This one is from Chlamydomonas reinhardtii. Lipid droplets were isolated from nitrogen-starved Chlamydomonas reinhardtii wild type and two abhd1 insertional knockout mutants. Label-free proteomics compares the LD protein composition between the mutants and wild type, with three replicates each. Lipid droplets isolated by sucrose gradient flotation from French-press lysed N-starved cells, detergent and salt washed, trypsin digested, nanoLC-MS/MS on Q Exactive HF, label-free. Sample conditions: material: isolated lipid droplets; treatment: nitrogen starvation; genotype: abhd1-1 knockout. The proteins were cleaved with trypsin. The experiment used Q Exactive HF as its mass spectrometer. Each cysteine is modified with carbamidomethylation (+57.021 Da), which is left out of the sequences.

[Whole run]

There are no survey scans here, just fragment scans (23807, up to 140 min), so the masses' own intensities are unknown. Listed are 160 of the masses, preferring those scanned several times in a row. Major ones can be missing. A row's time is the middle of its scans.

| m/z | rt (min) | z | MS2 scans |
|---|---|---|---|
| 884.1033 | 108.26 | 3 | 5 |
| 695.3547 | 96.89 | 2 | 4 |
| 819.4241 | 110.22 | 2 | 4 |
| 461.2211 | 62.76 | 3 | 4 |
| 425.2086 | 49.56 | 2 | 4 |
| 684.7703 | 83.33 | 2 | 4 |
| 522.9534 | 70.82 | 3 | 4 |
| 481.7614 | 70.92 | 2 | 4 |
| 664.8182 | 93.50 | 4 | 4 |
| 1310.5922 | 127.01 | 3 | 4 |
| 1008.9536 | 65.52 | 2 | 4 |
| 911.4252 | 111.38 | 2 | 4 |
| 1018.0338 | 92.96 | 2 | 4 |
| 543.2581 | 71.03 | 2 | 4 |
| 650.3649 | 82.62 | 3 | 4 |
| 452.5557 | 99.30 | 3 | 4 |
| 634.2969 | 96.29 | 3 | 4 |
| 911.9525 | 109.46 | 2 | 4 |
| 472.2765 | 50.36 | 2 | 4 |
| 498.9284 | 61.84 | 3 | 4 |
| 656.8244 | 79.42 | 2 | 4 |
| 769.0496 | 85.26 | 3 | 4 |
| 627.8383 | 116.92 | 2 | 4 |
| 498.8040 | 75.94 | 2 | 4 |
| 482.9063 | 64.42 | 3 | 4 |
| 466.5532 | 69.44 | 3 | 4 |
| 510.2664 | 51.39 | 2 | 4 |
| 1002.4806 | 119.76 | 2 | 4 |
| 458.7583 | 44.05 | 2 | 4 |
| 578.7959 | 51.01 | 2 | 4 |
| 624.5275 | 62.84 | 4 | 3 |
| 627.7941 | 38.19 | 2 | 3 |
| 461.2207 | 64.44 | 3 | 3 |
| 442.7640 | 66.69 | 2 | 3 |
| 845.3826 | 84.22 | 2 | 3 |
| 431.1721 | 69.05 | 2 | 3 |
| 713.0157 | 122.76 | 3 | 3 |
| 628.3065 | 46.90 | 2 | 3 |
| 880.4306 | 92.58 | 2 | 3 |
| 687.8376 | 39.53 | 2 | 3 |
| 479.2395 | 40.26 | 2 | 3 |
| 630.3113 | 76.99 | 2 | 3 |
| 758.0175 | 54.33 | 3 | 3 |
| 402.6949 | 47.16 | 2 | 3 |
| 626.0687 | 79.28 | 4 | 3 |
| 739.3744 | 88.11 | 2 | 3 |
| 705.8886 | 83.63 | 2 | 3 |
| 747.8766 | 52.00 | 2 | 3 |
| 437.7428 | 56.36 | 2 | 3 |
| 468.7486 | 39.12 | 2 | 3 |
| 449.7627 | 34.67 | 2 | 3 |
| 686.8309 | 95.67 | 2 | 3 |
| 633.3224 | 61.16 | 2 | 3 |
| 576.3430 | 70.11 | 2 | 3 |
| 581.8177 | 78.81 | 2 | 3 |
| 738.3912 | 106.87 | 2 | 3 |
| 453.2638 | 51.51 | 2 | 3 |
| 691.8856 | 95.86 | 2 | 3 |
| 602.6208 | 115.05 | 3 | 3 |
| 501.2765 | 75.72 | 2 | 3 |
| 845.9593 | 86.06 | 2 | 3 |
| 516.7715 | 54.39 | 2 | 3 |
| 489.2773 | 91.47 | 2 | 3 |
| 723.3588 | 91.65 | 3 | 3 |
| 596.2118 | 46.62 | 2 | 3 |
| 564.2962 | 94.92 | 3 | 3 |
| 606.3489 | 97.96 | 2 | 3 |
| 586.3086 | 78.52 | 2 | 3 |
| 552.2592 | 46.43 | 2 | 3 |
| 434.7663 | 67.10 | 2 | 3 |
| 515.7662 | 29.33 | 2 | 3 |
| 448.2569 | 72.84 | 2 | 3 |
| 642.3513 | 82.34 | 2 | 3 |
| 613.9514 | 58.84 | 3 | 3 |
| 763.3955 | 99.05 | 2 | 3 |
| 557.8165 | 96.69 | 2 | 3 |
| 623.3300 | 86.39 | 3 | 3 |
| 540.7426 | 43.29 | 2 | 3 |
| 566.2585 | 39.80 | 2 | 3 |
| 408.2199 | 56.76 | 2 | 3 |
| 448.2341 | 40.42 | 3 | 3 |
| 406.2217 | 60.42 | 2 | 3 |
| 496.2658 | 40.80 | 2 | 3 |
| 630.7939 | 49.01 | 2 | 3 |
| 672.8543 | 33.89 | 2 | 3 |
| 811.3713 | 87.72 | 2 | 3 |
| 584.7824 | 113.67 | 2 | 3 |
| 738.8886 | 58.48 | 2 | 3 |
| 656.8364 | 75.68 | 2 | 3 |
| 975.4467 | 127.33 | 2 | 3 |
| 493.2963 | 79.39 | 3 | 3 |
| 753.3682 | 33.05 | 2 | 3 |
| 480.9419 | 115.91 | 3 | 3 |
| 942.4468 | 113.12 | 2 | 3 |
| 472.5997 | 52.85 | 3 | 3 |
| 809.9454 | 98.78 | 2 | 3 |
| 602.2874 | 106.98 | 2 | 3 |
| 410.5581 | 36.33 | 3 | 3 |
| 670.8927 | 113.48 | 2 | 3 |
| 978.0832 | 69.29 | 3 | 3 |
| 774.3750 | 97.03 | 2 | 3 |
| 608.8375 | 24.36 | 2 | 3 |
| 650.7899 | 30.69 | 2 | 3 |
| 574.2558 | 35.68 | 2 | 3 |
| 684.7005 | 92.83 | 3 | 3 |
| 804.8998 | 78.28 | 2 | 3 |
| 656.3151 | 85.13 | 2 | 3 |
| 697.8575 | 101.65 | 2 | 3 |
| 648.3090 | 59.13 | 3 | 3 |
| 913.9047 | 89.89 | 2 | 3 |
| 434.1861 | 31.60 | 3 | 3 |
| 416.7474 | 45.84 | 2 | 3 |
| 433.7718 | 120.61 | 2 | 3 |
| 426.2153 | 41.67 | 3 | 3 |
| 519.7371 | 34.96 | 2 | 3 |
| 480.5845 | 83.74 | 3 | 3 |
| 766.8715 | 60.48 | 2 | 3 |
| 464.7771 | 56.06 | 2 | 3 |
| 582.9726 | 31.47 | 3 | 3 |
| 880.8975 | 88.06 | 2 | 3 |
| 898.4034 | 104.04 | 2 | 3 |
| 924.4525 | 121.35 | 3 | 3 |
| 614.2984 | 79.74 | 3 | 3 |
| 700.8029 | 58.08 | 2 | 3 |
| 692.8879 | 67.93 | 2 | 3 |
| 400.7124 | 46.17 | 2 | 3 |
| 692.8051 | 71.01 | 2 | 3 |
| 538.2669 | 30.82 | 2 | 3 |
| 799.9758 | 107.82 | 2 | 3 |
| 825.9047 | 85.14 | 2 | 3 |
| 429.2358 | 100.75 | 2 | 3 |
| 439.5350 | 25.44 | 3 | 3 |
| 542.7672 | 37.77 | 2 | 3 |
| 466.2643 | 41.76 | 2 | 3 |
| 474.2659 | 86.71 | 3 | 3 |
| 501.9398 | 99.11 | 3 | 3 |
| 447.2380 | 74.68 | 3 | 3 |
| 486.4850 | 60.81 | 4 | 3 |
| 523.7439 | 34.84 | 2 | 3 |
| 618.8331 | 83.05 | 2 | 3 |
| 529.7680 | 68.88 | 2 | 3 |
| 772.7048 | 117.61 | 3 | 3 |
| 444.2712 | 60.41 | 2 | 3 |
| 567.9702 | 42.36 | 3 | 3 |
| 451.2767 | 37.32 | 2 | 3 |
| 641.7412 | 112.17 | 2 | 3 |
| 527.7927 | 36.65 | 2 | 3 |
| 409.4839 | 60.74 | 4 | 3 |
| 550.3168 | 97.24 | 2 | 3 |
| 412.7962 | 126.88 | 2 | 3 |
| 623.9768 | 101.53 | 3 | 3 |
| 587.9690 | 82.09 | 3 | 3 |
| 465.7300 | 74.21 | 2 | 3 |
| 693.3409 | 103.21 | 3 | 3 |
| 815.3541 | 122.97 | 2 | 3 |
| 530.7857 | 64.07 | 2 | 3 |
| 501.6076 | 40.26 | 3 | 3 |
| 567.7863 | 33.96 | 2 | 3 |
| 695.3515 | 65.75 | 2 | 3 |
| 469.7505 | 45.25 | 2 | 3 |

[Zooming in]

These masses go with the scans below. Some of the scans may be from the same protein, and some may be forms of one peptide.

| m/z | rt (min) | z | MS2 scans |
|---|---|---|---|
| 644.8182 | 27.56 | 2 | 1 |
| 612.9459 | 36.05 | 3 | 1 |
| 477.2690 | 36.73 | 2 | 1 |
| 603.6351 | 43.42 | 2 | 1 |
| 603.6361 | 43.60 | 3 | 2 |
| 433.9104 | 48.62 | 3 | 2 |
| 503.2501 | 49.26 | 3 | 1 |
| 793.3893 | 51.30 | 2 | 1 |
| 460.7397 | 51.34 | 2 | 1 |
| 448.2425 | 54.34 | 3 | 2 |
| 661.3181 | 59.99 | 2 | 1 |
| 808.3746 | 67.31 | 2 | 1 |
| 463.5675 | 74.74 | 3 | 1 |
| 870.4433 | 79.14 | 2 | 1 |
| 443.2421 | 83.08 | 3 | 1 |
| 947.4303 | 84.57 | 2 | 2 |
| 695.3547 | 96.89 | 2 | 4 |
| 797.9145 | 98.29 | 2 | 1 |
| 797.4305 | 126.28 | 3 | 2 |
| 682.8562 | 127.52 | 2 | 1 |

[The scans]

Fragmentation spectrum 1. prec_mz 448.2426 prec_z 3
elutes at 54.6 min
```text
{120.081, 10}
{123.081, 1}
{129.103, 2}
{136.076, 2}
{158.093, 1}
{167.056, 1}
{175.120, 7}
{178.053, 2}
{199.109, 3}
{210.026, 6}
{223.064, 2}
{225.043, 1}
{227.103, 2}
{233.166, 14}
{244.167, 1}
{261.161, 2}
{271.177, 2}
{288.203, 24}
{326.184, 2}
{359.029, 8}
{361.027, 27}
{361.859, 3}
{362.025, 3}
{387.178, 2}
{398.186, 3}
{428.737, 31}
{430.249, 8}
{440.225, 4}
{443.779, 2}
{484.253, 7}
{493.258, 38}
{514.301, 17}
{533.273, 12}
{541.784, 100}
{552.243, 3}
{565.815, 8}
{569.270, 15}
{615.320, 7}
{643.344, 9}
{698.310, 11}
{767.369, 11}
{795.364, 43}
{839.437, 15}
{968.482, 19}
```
Possible sequences:
* LFPEGREPEIR	confident, 99%
Peak annotations:
m/z 120.08: imm F
m/z 158.09: y1-NH3
m/z 175.12: y1
m/z 199.11: PE-CO internal
m/z 227.10: PE internal
m/z 233.17: a2
m/z 261.16: b2
m/z 271.18: y2-NH3
m/z 288.20: y2
m/z 428.74: y7 2+
m/z 440.23: PEGR internal
m/z 484.25: y8-H2O 2+
m/z 493.26: y8 2+
m/z 514.30: y4
m/z 533.27: y9-NH3 2+
m/z 541.78: y9 2+
m/z 569.27: PEGRE internal
m/z 615.32: y10 2+
m/z 643.34: y5
m/z 839.44: y7-NH3
m/z 968.48: y8-NH3

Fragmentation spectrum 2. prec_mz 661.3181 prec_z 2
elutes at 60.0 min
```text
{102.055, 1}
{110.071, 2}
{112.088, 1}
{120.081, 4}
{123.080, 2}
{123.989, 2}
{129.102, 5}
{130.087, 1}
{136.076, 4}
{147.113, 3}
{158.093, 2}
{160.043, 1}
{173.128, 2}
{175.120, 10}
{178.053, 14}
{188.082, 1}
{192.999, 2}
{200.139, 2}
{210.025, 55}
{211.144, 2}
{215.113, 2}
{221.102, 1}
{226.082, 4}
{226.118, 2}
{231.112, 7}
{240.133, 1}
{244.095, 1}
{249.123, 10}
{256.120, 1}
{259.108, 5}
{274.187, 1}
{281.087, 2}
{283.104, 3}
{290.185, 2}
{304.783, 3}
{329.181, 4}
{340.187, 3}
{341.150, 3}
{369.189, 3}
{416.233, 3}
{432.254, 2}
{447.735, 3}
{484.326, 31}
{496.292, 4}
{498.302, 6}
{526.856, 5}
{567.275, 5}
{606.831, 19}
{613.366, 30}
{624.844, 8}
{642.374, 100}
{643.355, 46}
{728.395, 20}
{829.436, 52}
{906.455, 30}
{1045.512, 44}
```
Possible sequences:
* EFDTTDEPIVR	confident, 99%
Peak annotations:
m/z 102.06: a1
m/z 112.09: imm R-NH3
m/z 120.08: imm F
m/z 158.09: y1-NH3
m/z 175.12: y1
m/z 249.12: a2
m/z 259.11: b2-H2O
m/z 274.19: y2
m/z 340.19: EPI internal
m/z 484.33: y4
m/z 613.37: y5
m/z 728.40: y6
m/z 829.44: y7
m/z 1045.51: y9

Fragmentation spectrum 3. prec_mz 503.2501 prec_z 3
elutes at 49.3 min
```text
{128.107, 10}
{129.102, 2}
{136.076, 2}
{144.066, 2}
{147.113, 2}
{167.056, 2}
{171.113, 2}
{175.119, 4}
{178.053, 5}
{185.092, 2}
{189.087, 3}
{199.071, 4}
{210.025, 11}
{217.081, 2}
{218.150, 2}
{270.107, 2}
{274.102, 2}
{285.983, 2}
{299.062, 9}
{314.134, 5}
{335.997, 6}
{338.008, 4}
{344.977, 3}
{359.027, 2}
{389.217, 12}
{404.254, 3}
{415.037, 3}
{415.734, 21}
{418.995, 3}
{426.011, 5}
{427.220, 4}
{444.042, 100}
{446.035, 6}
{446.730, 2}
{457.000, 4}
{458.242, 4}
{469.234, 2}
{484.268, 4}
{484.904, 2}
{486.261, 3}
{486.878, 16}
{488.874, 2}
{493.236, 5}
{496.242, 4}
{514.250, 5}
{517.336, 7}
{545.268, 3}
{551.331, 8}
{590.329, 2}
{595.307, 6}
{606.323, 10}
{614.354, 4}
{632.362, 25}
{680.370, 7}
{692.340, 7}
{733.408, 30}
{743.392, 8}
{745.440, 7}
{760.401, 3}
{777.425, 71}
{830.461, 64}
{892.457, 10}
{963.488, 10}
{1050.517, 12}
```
Possible sequences:
* DTAGLSADPETFKR	confident, 99%
Peak annotations:
m/z 175.12: y1
m/z 189.09: a2
m/z 199.07: b2-H2O
m/z 217.08: b2
m/z 270.11: b3-H2O
m/z 274.10: SAD internal
m/z 389.22: y6 2+
m/z 446.73: y7 2+
m/z 551.33: y4
m/z 680.37: y5
m/z 760.40: y6-NH3
m/z 777.43: y6
m/z 892.46: y7
m/z 963.49: y8
m/z 1050.52: y9

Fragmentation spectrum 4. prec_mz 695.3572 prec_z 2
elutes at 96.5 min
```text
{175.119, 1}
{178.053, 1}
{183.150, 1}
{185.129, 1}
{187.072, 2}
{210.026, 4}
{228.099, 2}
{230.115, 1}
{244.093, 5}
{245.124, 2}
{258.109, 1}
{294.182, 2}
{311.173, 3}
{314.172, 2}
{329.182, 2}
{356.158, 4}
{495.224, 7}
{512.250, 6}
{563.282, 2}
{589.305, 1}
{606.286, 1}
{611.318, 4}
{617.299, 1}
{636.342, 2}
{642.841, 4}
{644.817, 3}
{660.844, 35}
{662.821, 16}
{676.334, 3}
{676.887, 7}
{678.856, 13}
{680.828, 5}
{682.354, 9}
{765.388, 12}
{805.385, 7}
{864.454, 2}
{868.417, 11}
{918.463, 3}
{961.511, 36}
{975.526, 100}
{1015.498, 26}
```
Possible sequences: unassigned

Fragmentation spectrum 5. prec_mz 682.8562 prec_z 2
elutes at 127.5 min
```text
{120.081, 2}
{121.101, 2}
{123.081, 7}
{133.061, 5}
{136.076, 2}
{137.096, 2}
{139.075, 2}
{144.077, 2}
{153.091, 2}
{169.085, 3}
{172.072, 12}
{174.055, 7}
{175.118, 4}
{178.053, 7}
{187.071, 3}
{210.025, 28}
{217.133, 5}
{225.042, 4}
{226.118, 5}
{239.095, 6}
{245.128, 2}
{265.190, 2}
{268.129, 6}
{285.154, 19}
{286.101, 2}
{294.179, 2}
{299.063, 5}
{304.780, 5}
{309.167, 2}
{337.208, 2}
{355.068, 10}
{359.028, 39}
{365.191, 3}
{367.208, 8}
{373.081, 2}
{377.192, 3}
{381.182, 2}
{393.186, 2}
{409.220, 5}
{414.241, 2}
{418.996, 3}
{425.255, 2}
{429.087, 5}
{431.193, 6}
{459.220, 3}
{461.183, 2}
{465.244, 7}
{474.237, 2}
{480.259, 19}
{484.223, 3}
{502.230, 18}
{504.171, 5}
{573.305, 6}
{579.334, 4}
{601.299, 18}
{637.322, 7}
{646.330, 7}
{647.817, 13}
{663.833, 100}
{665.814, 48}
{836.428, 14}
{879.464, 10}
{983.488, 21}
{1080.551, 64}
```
Possible sequences:
* NGIPFGEAVWFK	confident, 99%
Peak annotations:
m/z 120.08: imm F
m/z 144.08: a2
m/z 172.07: b2
m/z 268.13: b3-NH3
m/z 285.15: b3
m/z 294.18: y2
m/z 431.19: PFGE internal
m/z 480.26: y3
m/z 502.23: PFGEA internal
m/z 579.33: y4
m/z 601.30: PFGEAV internal
m/z 836.43: y7
m/z 983.49: y8
m/z 1080.55: y9

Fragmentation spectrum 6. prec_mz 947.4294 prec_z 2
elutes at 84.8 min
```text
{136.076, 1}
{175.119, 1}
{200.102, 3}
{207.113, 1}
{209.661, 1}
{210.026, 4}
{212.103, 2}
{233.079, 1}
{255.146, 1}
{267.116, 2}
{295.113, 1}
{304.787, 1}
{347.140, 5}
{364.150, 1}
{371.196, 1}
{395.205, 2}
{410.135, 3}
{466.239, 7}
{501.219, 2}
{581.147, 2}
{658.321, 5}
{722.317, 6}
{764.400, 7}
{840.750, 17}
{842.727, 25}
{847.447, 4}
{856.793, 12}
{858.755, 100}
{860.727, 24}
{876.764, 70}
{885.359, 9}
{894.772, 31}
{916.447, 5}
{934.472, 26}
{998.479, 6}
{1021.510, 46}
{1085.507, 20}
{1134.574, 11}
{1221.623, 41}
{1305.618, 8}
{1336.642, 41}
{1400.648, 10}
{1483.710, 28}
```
Possible sequences:
* AQM(ox)FDSLSSM(ox)ANIAGYR	probable, 90%
Peak annotations:
m/z 136.08: imm Y
m/z 175.12: y1
m/z 200.10: b2
m/z 347.14: b3
m/z 395.21: y3
m/z 466.24: y4
m/z 764.40: y7
m/z 847.45: y8-CH4SO
m/z 934.47: y9-CH4SO
m/z 998.48: y9
m/z 1021.51: y10-CH4SO
m/z 1085.51: y10
m/z 1221.62: y12-CH4SO
m/z 1400.65: y13

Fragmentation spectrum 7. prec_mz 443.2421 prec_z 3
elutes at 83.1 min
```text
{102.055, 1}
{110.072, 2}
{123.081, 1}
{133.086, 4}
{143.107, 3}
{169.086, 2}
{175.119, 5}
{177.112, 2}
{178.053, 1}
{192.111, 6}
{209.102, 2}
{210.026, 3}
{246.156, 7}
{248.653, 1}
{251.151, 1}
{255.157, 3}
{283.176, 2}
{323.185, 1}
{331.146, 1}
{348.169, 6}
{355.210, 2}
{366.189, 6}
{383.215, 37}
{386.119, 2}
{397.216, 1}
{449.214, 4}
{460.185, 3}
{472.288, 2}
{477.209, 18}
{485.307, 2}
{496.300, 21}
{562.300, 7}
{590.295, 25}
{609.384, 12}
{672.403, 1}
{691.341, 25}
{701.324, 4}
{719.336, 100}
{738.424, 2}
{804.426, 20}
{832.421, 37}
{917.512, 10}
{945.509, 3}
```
Possible sequences:
* (fo)-YRELELIHAR	probable, 90%
Peak annotations:
m/z 102.06: imm E
m/z 110.07: imm H
m/z 175.12: y1
m/z 192.11: y3 2+
m/z 209.10: HA internal
m/z 246.16: y2
m/z 248.65: y4 2+
m/z 251.15: IH internal
m/z 348.17: b2
m/z 366.19: y3-NH3
m/z 383.22: y3
m/z 449.21: a3
m/z 460.19: b3-NH3
m/z 477.21: b3
m/z 496.30: y4
m/z 562.30: a4
m/z 590.30: b4
m/z 609.38: y5
m/z 691.34: a5
m/z 701.32: b5-H2O
m/z 719.34: b5
m/z 738.42: y6
m/z 804.43: a6
m/z 832.42: b6
m/z 917.51: a7
m/z 945.51: b7

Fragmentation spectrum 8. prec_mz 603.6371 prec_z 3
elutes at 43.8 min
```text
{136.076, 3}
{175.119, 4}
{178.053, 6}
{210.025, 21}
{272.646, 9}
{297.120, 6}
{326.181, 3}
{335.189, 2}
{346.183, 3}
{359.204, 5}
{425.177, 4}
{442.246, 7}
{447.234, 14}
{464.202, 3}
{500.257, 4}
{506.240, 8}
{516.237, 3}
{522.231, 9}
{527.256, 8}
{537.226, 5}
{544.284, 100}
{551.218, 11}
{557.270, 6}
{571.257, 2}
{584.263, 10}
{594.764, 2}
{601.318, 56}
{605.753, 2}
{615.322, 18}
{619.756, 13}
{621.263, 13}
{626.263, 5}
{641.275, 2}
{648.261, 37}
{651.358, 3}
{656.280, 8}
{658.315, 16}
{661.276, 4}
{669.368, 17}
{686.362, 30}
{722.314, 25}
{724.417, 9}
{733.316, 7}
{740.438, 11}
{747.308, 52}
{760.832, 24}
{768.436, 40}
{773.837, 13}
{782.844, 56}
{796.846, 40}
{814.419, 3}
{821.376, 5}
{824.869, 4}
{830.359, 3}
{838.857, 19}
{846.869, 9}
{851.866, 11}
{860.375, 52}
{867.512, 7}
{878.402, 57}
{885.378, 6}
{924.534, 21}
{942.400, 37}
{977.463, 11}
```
Possible sequences:
* TPNRVTVVGYTDM(ox)PSR	confident, 99%
Peak annotations:
m/z 136.08: imm Y
m/z 175.12: y1
m/z 326.18: b6-H2O 2+
m/z 335.19: b6 2+
m/z 359.20: y3
m/z 506.24: y4
m/z 557.27: y5-CH4SO
m/z 621.26: y5
m/z 651.36: b6-H2O
m/z 658.32: y6-CH4SO
m/z 669.37: b6
m/z 722.31: y6
m/z 740.44: a7
m/z 768.44: b7
m/z 821.38: y7-CH4SO
m/z 867.51: b8
m/z 878.40: y8-CH4SO
m/z 885.38: y7
m/z 924.53: b9
m/z 942.40: y8

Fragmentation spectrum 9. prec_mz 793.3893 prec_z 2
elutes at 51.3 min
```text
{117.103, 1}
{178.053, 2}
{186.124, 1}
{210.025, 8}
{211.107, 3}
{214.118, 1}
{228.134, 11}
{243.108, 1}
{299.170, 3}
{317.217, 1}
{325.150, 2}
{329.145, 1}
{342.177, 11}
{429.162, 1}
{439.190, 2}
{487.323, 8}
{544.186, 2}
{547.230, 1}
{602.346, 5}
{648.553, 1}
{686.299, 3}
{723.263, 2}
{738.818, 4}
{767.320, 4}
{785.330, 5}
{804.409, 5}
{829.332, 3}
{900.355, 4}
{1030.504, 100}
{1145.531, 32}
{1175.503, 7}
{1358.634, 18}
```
Possible sequences:
* VQNVDPESDDGLAVK	confident, 99%
Peak annotations:
m/z 186.12: NV-CO internal
m/z 211.11: b2-NH3
m/z 214.12: NV internal
m/z 228.13: b2
m/z 243.11: QN internal
m/z 317.22: y3
m/z 325.15: b3-NH3
m/z 329.15: NVD internal
m/z 342.18: b3
m/z 429.16: DPES internal
m/z 487.32: y5
m/z 544.19: PESDD internal
m/z 602.35: y6
m/z 804.41: y8
m/z 1030.50: y10
m/z 1145.53: y11
m/z 1358.63: y13

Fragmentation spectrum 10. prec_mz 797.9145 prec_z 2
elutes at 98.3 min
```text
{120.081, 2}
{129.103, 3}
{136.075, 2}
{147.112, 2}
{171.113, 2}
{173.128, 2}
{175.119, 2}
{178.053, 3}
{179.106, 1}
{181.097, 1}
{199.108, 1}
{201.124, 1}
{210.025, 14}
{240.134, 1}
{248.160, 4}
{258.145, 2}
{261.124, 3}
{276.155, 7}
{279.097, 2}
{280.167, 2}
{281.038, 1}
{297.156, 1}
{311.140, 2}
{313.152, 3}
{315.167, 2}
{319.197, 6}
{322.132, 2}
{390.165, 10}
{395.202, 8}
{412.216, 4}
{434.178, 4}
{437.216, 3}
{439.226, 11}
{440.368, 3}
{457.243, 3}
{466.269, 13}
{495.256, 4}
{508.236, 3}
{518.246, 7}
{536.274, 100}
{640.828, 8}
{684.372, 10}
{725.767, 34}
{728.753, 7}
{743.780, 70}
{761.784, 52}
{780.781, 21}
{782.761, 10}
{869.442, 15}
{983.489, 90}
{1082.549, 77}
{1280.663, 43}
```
Possible sequences:
* LSNPTVNNAFAFATK	confident, 99%
Peak annotations:
m/z 120.08: imm F
m/z 129.10: y1-H2O
m/z 147.11: y1
m/z 171.11: PT-CO internal
m/z 173.13: a2
m/z 181.10: PT-H2O internal
m/z 199.11: PT internal
m/z 201.12: b2
m/z 248.16: y2
m/z 297.16: b3-H2O
m/z 313.15: NPT internal
m/z 315.17: b3
m/z 319.20: y3
m/z 412.22: b4
m/z 437.22: AFAF internal
m/z 466.27: y4
m/z 495.26: b5-H2O
m/z 640.83: y12 2+
m/z 684.37: y6
m/z 869.44: y8
m/z 983.49: y9
m/z 1082.55: y10
m/z 1280.66: y12

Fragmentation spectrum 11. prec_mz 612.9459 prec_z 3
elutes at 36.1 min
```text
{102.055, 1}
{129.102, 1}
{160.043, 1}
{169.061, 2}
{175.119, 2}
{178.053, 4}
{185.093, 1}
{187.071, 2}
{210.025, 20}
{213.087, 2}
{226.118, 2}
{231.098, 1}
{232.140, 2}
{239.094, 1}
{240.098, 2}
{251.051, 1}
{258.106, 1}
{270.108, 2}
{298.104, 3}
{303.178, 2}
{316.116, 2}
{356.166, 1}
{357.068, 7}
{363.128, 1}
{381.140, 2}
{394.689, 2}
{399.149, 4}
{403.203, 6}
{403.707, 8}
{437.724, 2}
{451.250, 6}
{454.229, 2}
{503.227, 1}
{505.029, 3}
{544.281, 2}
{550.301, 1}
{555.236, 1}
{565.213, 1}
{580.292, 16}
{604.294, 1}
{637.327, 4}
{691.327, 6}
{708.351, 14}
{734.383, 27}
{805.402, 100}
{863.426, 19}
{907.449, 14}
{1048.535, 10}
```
Possible sequences:
* ASDEQEEGKEPSFVER	probable, 90%
Peak annotations:
m/z 102.06: imm E
m/z 175.12: y1
m/z 298.10: EEG-H2O internal
m/z 316.12: EEG internal
m/z 550.30: y4
m/z 580.29: y10-H2O 2+
m/z 637.33: y5
m/z 734.38: y6
m/z 863.43: y7
m/z 1048.54: y9

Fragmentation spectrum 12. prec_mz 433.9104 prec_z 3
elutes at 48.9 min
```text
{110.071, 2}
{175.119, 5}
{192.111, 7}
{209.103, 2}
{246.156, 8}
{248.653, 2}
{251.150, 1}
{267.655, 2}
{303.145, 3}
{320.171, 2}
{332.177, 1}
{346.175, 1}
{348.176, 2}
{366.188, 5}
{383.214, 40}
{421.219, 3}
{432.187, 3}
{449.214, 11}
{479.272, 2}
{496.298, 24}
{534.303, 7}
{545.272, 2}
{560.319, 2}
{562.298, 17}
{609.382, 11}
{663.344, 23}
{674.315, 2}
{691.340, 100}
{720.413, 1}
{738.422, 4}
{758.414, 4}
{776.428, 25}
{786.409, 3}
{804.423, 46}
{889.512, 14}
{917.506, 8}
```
Relative to scan 7, the neutral mass is about 28.00 Da lighter. Recurring here: scan 7's y1, y2, y3, y3 2+, y4, y4 2+, y5 and y6. Moved by the same mass: that scan's b2 to 320.17, b3 to 449.21, b4 to 562.30, b5 to 691.34, b6 to 804.42.
Possible sequences:
* YRELELIHAR	confident, 99%
Peak annotations:
m/z 110.07: imm H
m/z 175.12: y1
m/z 192.11: y3 2+
m/z 209.10: HA internal
m/z 246.16: y2
m/z 248.65: y4 2+
m/z 251.15: IH internal
m/z 303.15: b2-NH3
m/z 320.17: b2
m/z 346.18: b5 2+
m/z 366.19: y3-NH3
m/z 383.21: y3
m/z 421.22: a3
m/z 432.19: b3-NH3
m/z 449.21: b3
m/z 479.27: y4-NH3
m/z 496.30: y4
m/z 534.30: a4
m/z 545.27: b4-NH3
m/z 560.32: y9-NH3 2+
m/z 562.30: b4
m/z 609.38: y5
m/z 663.34: a5
m/z 674.32: b5-NH3
m/z 691.34: b5
m/z 720.41: y6-H2O
m/z 738.42: y6
m/z 776.43: a6
m/z 786.41: b6-H2O
m/z 804.42: b6
m/z 889.51: a7
m/z 917.51: b7

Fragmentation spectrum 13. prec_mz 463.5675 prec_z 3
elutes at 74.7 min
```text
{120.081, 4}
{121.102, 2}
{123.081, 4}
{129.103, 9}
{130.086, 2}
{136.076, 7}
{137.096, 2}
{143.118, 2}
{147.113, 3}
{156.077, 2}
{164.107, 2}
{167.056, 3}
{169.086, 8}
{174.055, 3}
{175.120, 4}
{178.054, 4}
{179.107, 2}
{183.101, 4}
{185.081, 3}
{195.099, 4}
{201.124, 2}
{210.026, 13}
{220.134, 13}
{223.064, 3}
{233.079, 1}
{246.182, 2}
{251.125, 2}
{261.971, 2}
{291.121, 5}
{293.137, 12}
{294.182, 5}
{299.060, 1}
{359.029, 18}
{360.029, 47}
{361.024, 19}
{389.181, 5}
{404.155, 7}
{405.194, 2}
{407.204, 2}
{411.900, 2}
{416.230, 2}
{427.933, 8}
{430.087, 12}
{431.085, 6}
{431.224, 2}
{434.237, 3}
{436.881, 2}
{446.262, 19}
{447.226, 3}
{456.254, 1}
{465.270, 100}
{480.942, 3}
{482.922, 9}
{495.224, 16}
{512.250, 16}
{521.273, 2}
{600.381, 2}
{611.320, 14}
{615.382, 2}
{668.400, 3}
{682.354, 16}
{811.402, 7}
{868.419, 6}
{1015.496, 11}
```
Possible sequences:
* SGTKFGEAVW(diox)FK	probable, 90%
Peak annotations:
m/z 120.08: imm F
m/z 129.10: y1-H2O
m/z 130.09: y1-NH3
m/z 147.11: y1
m/z 294.18: y2
m/z 389.18: AVW(diox) internal
m/z 495.22: y3-NH3
m/z 512.25: y3
m/z 521.27: b5
m/z 611.32: y4
m/z 682.35: y5
m/z 811.40: y6
m/z 868.42: y7
m/z 1015.50: y8

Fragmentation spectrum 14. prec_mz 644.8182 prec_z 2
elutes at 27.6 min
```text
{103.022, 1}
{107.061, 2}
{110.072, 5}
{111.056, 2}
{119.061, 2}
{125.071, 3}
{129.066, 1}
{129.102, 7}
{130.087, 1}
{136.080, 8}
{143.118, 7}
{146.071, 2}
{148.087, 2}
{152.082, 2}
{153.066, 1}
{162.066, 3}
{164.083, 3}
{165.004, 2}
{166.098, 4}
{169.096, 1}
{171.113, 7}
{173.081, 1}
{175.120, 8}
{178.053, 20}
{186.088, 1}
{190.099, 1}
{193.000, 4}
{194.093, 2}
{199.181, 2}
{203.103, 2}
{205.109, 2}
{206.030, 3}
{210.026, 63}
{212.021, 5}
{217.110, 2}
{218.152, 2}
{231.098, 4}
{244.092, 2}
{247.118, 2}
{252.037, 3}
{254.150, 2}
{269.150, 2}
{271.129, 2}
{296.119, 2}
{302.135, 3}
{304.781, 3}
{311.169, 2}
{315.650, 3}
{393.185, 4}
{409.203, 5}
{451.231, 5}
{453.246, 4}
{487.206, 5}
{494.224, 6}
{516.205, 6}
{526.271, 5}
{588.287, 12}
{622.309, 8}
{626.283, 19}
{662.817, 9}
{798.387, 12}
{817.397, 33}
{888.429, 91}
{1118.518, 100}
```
Possible sequences:
* AVTEATQHFER	confident, 99%
Peak annotations:
m/z 110.07: imm H
m/z 143.12: a2
m/z 171.11: b2
m/z 175.12: y1
m/z 203.10: TE-CO internal
m/z 231.10: TE internal
m/z 254.15: b3-H2O
m/z 302.14: TEA internal
m/z 409.20: y6 2+
m/z 451.23: y3
m/z 588.29: y4
m/z 817.40: y6
m/z 888.43: y7
m/z 1118.52: y9

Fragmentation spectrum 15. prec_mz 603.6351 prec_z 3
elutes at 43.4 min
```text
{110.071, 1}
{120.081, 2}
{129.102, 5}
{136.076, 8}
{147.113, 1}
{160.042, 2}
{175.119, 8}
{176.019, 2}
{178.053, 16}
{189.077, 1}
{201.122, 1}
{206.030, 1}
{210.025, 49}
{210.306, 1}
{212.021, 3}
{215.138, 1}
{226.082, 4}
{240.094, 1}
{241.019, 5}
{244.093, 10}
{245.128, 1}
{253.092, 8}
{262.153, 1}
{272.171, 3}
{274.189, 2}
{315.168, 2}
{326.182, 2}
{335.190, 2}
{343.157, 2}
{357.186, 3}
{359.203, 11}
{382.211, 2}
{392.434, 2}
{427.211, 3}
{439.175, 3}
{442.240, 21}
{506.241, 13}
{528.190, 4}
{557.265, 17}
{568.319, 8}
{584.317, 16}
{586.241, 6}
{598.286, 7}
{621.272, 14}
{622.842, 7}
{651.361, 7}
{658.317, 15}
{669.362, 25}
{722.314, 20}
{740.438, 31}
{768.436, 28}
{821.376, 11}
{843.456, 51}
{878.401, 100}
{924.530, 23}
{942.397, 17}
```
The same precursor as scan 8 and at about the same time. Shared peaks include that scan's b7, b9, y1, y3, y4, y5, y6 and y8.
Possible sequences:
* TPNRVTVVGYTDM(ox)PSR	confident, 99%
Peak annotations:
m/z 136.08: imm Y
m/z 175.12: y1
m/z 245.13: y2-NH3
m/z 262.15: y2
m/z 326.18: b6-H2O 2+
m/z 335.19: b6 2+
m/z 359.20: y3
m/z 442.24: y4-CH4SO
m/z 506.24: y4
m/z 557.27: y5-CH4SO
m/z 568.32: b5
m/z 621.27: y5
m/z 651.36: b6-H2O
m/z 658.32: y6-CH4SO
m/z 669.36: b6
m/z 722.31: y6
m/z 740.44: a7
m/z 768.44: b7
m/z 821.38: y7-CH4SO
m/z 878.40: y8-CH4SO
m/z 924.53: b9
m/z 942.40: y8

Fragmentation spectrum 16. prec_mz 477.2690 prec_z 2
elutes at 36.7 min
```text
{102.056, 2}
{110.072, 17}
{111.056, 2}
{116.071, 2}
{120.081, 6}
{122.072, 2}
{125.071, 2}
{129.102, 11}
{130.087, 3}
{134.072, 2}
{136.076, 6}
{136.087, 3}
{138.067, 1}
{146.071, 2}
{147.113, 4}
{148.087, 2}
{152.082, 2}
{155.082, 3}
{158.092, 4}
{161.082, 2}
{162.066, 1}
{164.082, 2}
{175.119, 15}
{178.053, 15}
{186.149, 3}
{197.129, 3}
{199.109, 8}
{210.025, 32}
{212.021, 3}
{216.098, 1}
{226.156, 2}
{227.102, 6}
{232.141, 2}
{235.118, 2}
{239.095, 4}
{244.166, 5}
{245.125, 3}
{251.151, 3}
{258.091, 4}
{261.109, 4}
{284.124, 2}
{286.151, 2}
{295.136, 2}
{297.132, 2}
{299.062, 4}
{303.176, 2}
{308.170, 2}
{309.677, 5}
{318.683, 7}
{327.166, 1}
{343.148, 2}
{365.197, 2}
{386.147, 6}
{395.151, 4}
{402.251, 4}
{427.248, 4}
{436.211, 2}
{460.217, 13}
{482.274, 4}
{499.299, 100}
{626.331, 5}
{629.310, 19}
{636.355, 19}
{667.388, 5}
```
Possible sequences:
* FGIHPVAGR	confident, 99%
Peak annotations:
m/z 110.07: imm H
m/z 120.08: imm F
m/z 158.09: y1-NH3
m/z 175.12: y1
m/z 197.13: PV internal
m/z 232.14: y2
m/z 235.12: HP internal
m/z 251.15: IH internal
m/z 286.15: y3-NH3
m/z 303.18: y3
m/z 308.17: GIH internal
m/z 318.68: y6 2+
m/z 402.25: y4
m/z 482.27: y5-NH3
m/z 499.30: y5
m/z 636.36: y6

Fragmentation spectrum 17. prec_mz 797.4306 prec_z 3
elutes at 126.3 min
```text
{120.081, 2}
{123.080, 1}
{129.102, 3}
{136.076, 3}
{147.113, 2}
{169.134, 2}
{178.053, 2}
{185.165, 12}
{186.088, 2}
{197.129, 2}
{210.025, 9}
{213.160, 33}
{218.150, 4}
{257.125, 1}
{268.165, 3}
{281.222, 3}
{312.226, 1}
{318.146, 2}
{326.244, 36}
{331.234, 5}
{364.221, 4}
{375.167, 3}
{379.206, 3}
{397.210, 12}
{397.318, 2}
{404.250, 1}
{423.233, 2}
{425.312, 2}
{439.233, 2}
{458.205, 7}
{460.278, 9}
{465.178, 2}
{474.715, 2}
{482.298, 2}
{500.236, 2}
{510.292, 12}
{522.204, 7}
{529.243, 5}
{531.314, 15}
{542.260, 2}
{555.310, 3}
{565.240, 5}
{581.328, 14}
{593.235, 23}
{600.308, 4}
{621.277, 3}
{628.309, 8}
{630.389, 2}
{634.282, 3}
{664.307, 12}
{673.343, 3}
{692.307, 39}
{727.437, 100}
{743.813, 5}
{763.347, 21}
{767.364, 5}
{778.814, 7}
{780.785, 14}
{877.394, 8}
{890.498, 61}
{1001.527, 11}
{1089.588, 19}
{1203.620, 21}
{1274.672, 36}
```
Possible sequences:
* VIIVPGYGM(ox)AVANAQYPVAELAK	confident, 99%
Peak annotations:
m/z 129.10: y1-H2O
m/z 136.08: imm Y
m/z 147.11: y1
m/z 169.13: VP-CO internal
m/z 185.17: a2
m/z 186.09: AN internal
m/z 197.13: VP internal
m/z 213.16: b2
m/z 218.15: y2
m/z 257.13: ANA internal
m/z 268.17: PVA internal
m/z 318.15: PGY internal
m/z 326.24: b3
m/z 331.23: y3
m/z 364.22: y7 2+
m/z 375.17: PGYG internal
m/z 397.21: PVAE internal
m/z 397.32: a4
m/z 425.31: b4
m/z 460.28: y4
m/z 510.29: PVAEL internal
m/z 522.20: PGYGM(ox) internal
m/z 531.31: y5
m/z 581.33: PVAELA internal
m/z 593.24: PGYGM(ox)A internal
m/z 727.44: y7
m/z 890.50: y8
m/z 1001.53: y9-NH3
m/z 1089.59: y10
m/z 1274.67: y12

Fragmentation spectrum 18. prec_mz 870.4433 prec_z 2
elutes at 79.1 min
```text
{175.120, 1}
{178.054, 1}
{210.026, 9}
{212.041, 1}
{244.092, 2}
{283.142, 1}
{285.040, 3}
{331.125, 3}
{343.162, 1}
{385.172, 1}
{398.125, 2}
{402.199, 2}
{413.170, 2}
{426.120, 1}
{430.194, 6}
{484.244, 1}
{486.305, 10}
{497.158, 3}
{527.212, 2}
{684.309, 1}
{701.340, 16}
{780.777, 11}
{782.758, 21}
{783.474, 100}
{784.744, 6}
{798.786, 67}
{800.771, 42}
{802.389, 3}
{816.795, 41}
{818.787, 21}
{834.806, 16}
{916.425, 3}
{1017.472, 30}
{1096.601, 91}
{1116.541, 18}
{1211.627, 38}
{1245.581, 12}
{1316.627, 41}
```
Possible sequences:
* VSNEVDPTDPSLPLTR	probable, 90%
Peak annotations:
m/z 175.12: y1
m/z 283.14: b3-H2O
m/z 331.13: SNE internal
m/z 343.16: NEV internal
m/z 402.20: a4
m/z 413.17: b4-NH3
m/z 430.19: b4
m/z 486.31: y4
m/z 783.47: y7
m/z 1096.60: y10
m/z 1211.63: y11

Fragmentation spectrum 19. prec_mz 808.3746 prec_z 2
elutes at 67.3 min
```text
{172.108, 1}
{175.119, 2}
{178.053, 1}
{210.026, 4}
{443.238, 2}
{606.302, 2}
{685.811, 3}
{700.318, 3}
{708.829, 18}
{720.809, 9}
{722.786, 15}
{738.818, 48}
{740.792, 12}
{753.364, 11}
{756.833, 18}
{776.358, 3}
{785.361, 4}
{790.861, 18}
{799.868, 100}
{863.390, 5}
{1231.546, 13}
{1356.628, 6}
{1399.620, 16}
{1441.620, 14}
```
Possible sequences:
* QAPASSGIEFYGPNR with a sodium ion in place of a proton (+21.982 Da) (unlocalised)	possible, 40%
* none of these	possible, 60%
Peak annotations:
m/z 172.11: a2
m/z 175.12: y1
m/z 443.24: y4
m/z 606.30: y5
m/z 700.32: y13-NH3 2+
m/z 708.83: y13 2+
m/z 753.36: y6
m/z 799.87: parent-NH3 2+
m/z 863.39: b9
m/z 1231.55: y11-NH3
m/z 1399.62: y13-NH3
m/z 1441.62: b14

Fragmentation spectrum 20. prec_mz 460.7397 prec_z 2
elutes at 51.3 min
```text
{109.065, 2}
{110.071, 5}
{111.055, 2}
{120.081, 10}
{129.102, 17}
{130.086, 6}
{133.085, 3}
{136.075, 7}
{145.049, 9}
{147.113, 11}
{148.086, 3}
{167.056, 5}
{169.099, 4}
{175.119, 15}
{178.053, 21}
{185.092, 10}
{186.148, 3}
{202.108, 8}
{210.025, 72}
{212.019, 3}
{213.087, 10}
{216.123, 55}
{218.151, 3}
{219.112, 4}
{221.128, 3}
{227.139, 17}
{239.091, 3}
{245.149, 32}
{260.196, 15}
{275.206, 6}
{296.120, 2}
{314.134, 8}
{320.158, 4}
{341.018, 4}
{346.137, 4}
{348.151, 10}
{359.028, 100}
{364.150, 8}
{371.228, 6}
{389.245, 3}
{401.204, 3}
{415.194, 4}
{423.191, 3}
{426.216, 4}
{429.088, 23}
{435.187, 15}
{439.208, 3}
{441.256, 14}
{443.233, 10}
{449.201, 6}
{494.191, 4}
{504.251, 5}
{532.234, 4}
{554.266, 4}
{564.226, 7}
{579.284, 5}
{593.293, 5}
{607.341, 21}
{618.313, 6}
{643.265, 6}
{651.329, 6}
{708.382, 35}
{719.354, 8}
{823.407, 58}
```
Possible sequences:
* PDTFAELK	confident, 99%
Peak annotations:
m/z 120.08: imm F
m/z 129.10: y1-H2O
m/z 130.09: y1-NH3
m/z 147.11: y1
m/z 185.09: a2
m/z 213.09: b2
m/z 260.20: y2
m/z 296.12: b3-H2O
m/z 314.13: b3
m/z 320.16: TFA internal
m/z 346.14: DTF-H2O internal
m/z 364.15: DTF internal
m/z 371.23: y3-H2O
m/z 389.25: y3
m/z 435.19: DTFA internal
m/z 449.20: TFAE internal
m/z 532.23: b5
m/z 607.34: y5
m/z 643.27: b6-H2O
m/z 708.38: y6
m/z 823.41: y7

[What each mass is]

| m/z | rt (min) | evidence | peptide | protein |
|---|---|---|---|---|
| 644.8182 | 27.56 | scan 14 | AVTEATQHFER | NAD(P) transhydrogenase, mitochondrial (A8JCP5) |
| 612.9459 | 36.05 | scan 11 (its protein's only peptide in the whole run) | ASDEQEEGKEPSFVER | Uncharacterized protein (A8HQJ9) (rests on one peptide) |
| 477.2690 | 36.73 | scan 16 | FGIHPVAGR | NAD(P) transhydrogenase, mitochondrial (A8JCP5) |
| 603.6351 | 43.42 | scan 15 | TPNRVTVVGYTDM(ox)PSR | NAD(P) transhydrogenase, mitochondrial (A8JCP5) |
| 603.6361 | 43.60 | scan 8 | TPNRVTVVGYTDM(ox)PSR | NAD(P) transhydrogenase, mitochondrial (A8JCP5) |
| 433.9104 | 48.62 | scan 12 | YRELELIHAR | cabII-1 |
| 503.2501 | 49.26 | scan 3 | DTAGLSADPETFKR | cabII-1 |
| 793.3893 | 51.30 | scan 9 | VQNVDPESDDGLAVK | Mitochondrial NADH:ubiquinone oxidoreductase 19 kDa subunit (Q6QAY1) |
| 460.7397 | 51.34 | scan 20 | PDTFAELK | cabII-1 |
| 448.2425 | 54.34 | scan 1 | LFPEGREPEIR | Uncharacterized protein (A8JAB9) |
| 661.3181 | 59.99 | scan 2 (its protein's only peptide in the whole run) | EFDTTDEPIVR | Uncharacterized protein (A0A2K3CTC6) (rests on one peptide) |
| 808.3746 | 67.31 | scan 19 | QAPASSGIEFYGPNR + a sodium ion in place of a proton (+21.982 Da) (site open) (only a guess) | a variant or close relative of cabII-1, if the peptide is right |
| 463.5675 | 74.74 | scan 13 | SGTKFGEAVW(diox)FK | cabII-1 |
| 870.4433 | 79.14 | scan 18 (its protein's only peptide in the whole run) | VSNEVDPTDPSLPLTR | Squalene synthase (A0A2K3DXC5) (rests on one peptide) |
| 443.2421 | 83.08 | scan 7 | (fo)-YRELELIHAR | cabII-1 |
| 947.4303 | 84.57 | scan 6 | AQM(ox)FDSLSSM(ox)ANIAGYR | NAD(P) transhydrogenase, mitochondrial (A8JCP5) |
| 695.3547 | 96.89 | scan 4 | unknown | - |
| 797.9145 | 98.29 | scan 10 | LSNPTVNNAFAFATK | a variant or close relative of cabII-1 |
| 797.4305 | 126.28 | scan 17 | VIIVPGYGM(ox)AVANAQYPVAELAK | NAD(P) transhydrogenase, mitochondrial (A8JCP5) |
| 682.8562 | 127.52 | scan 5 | NGIPFGEAVWFK | a variant or close relative of cabII-1 |

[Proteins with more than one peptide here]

- Scans 3, 5, 7, 10, 12, 13 and 20: 6 peptides of Chlorophyll a-b binding protein of LHCII type I, chloroplastic (cabII-1, P14273) or of its close relatives. Scan 19 may belong here too.
- Scans 6, 8, 14, 15, 16 and 17: 5 peptides of NAD(P) transhydrogenase, mitochondrial (CHLRE_01g054500v5, A8JCP5). These scans cover residues 194-221, 373-388, 933-955 and 966-974 of its 1094 residues.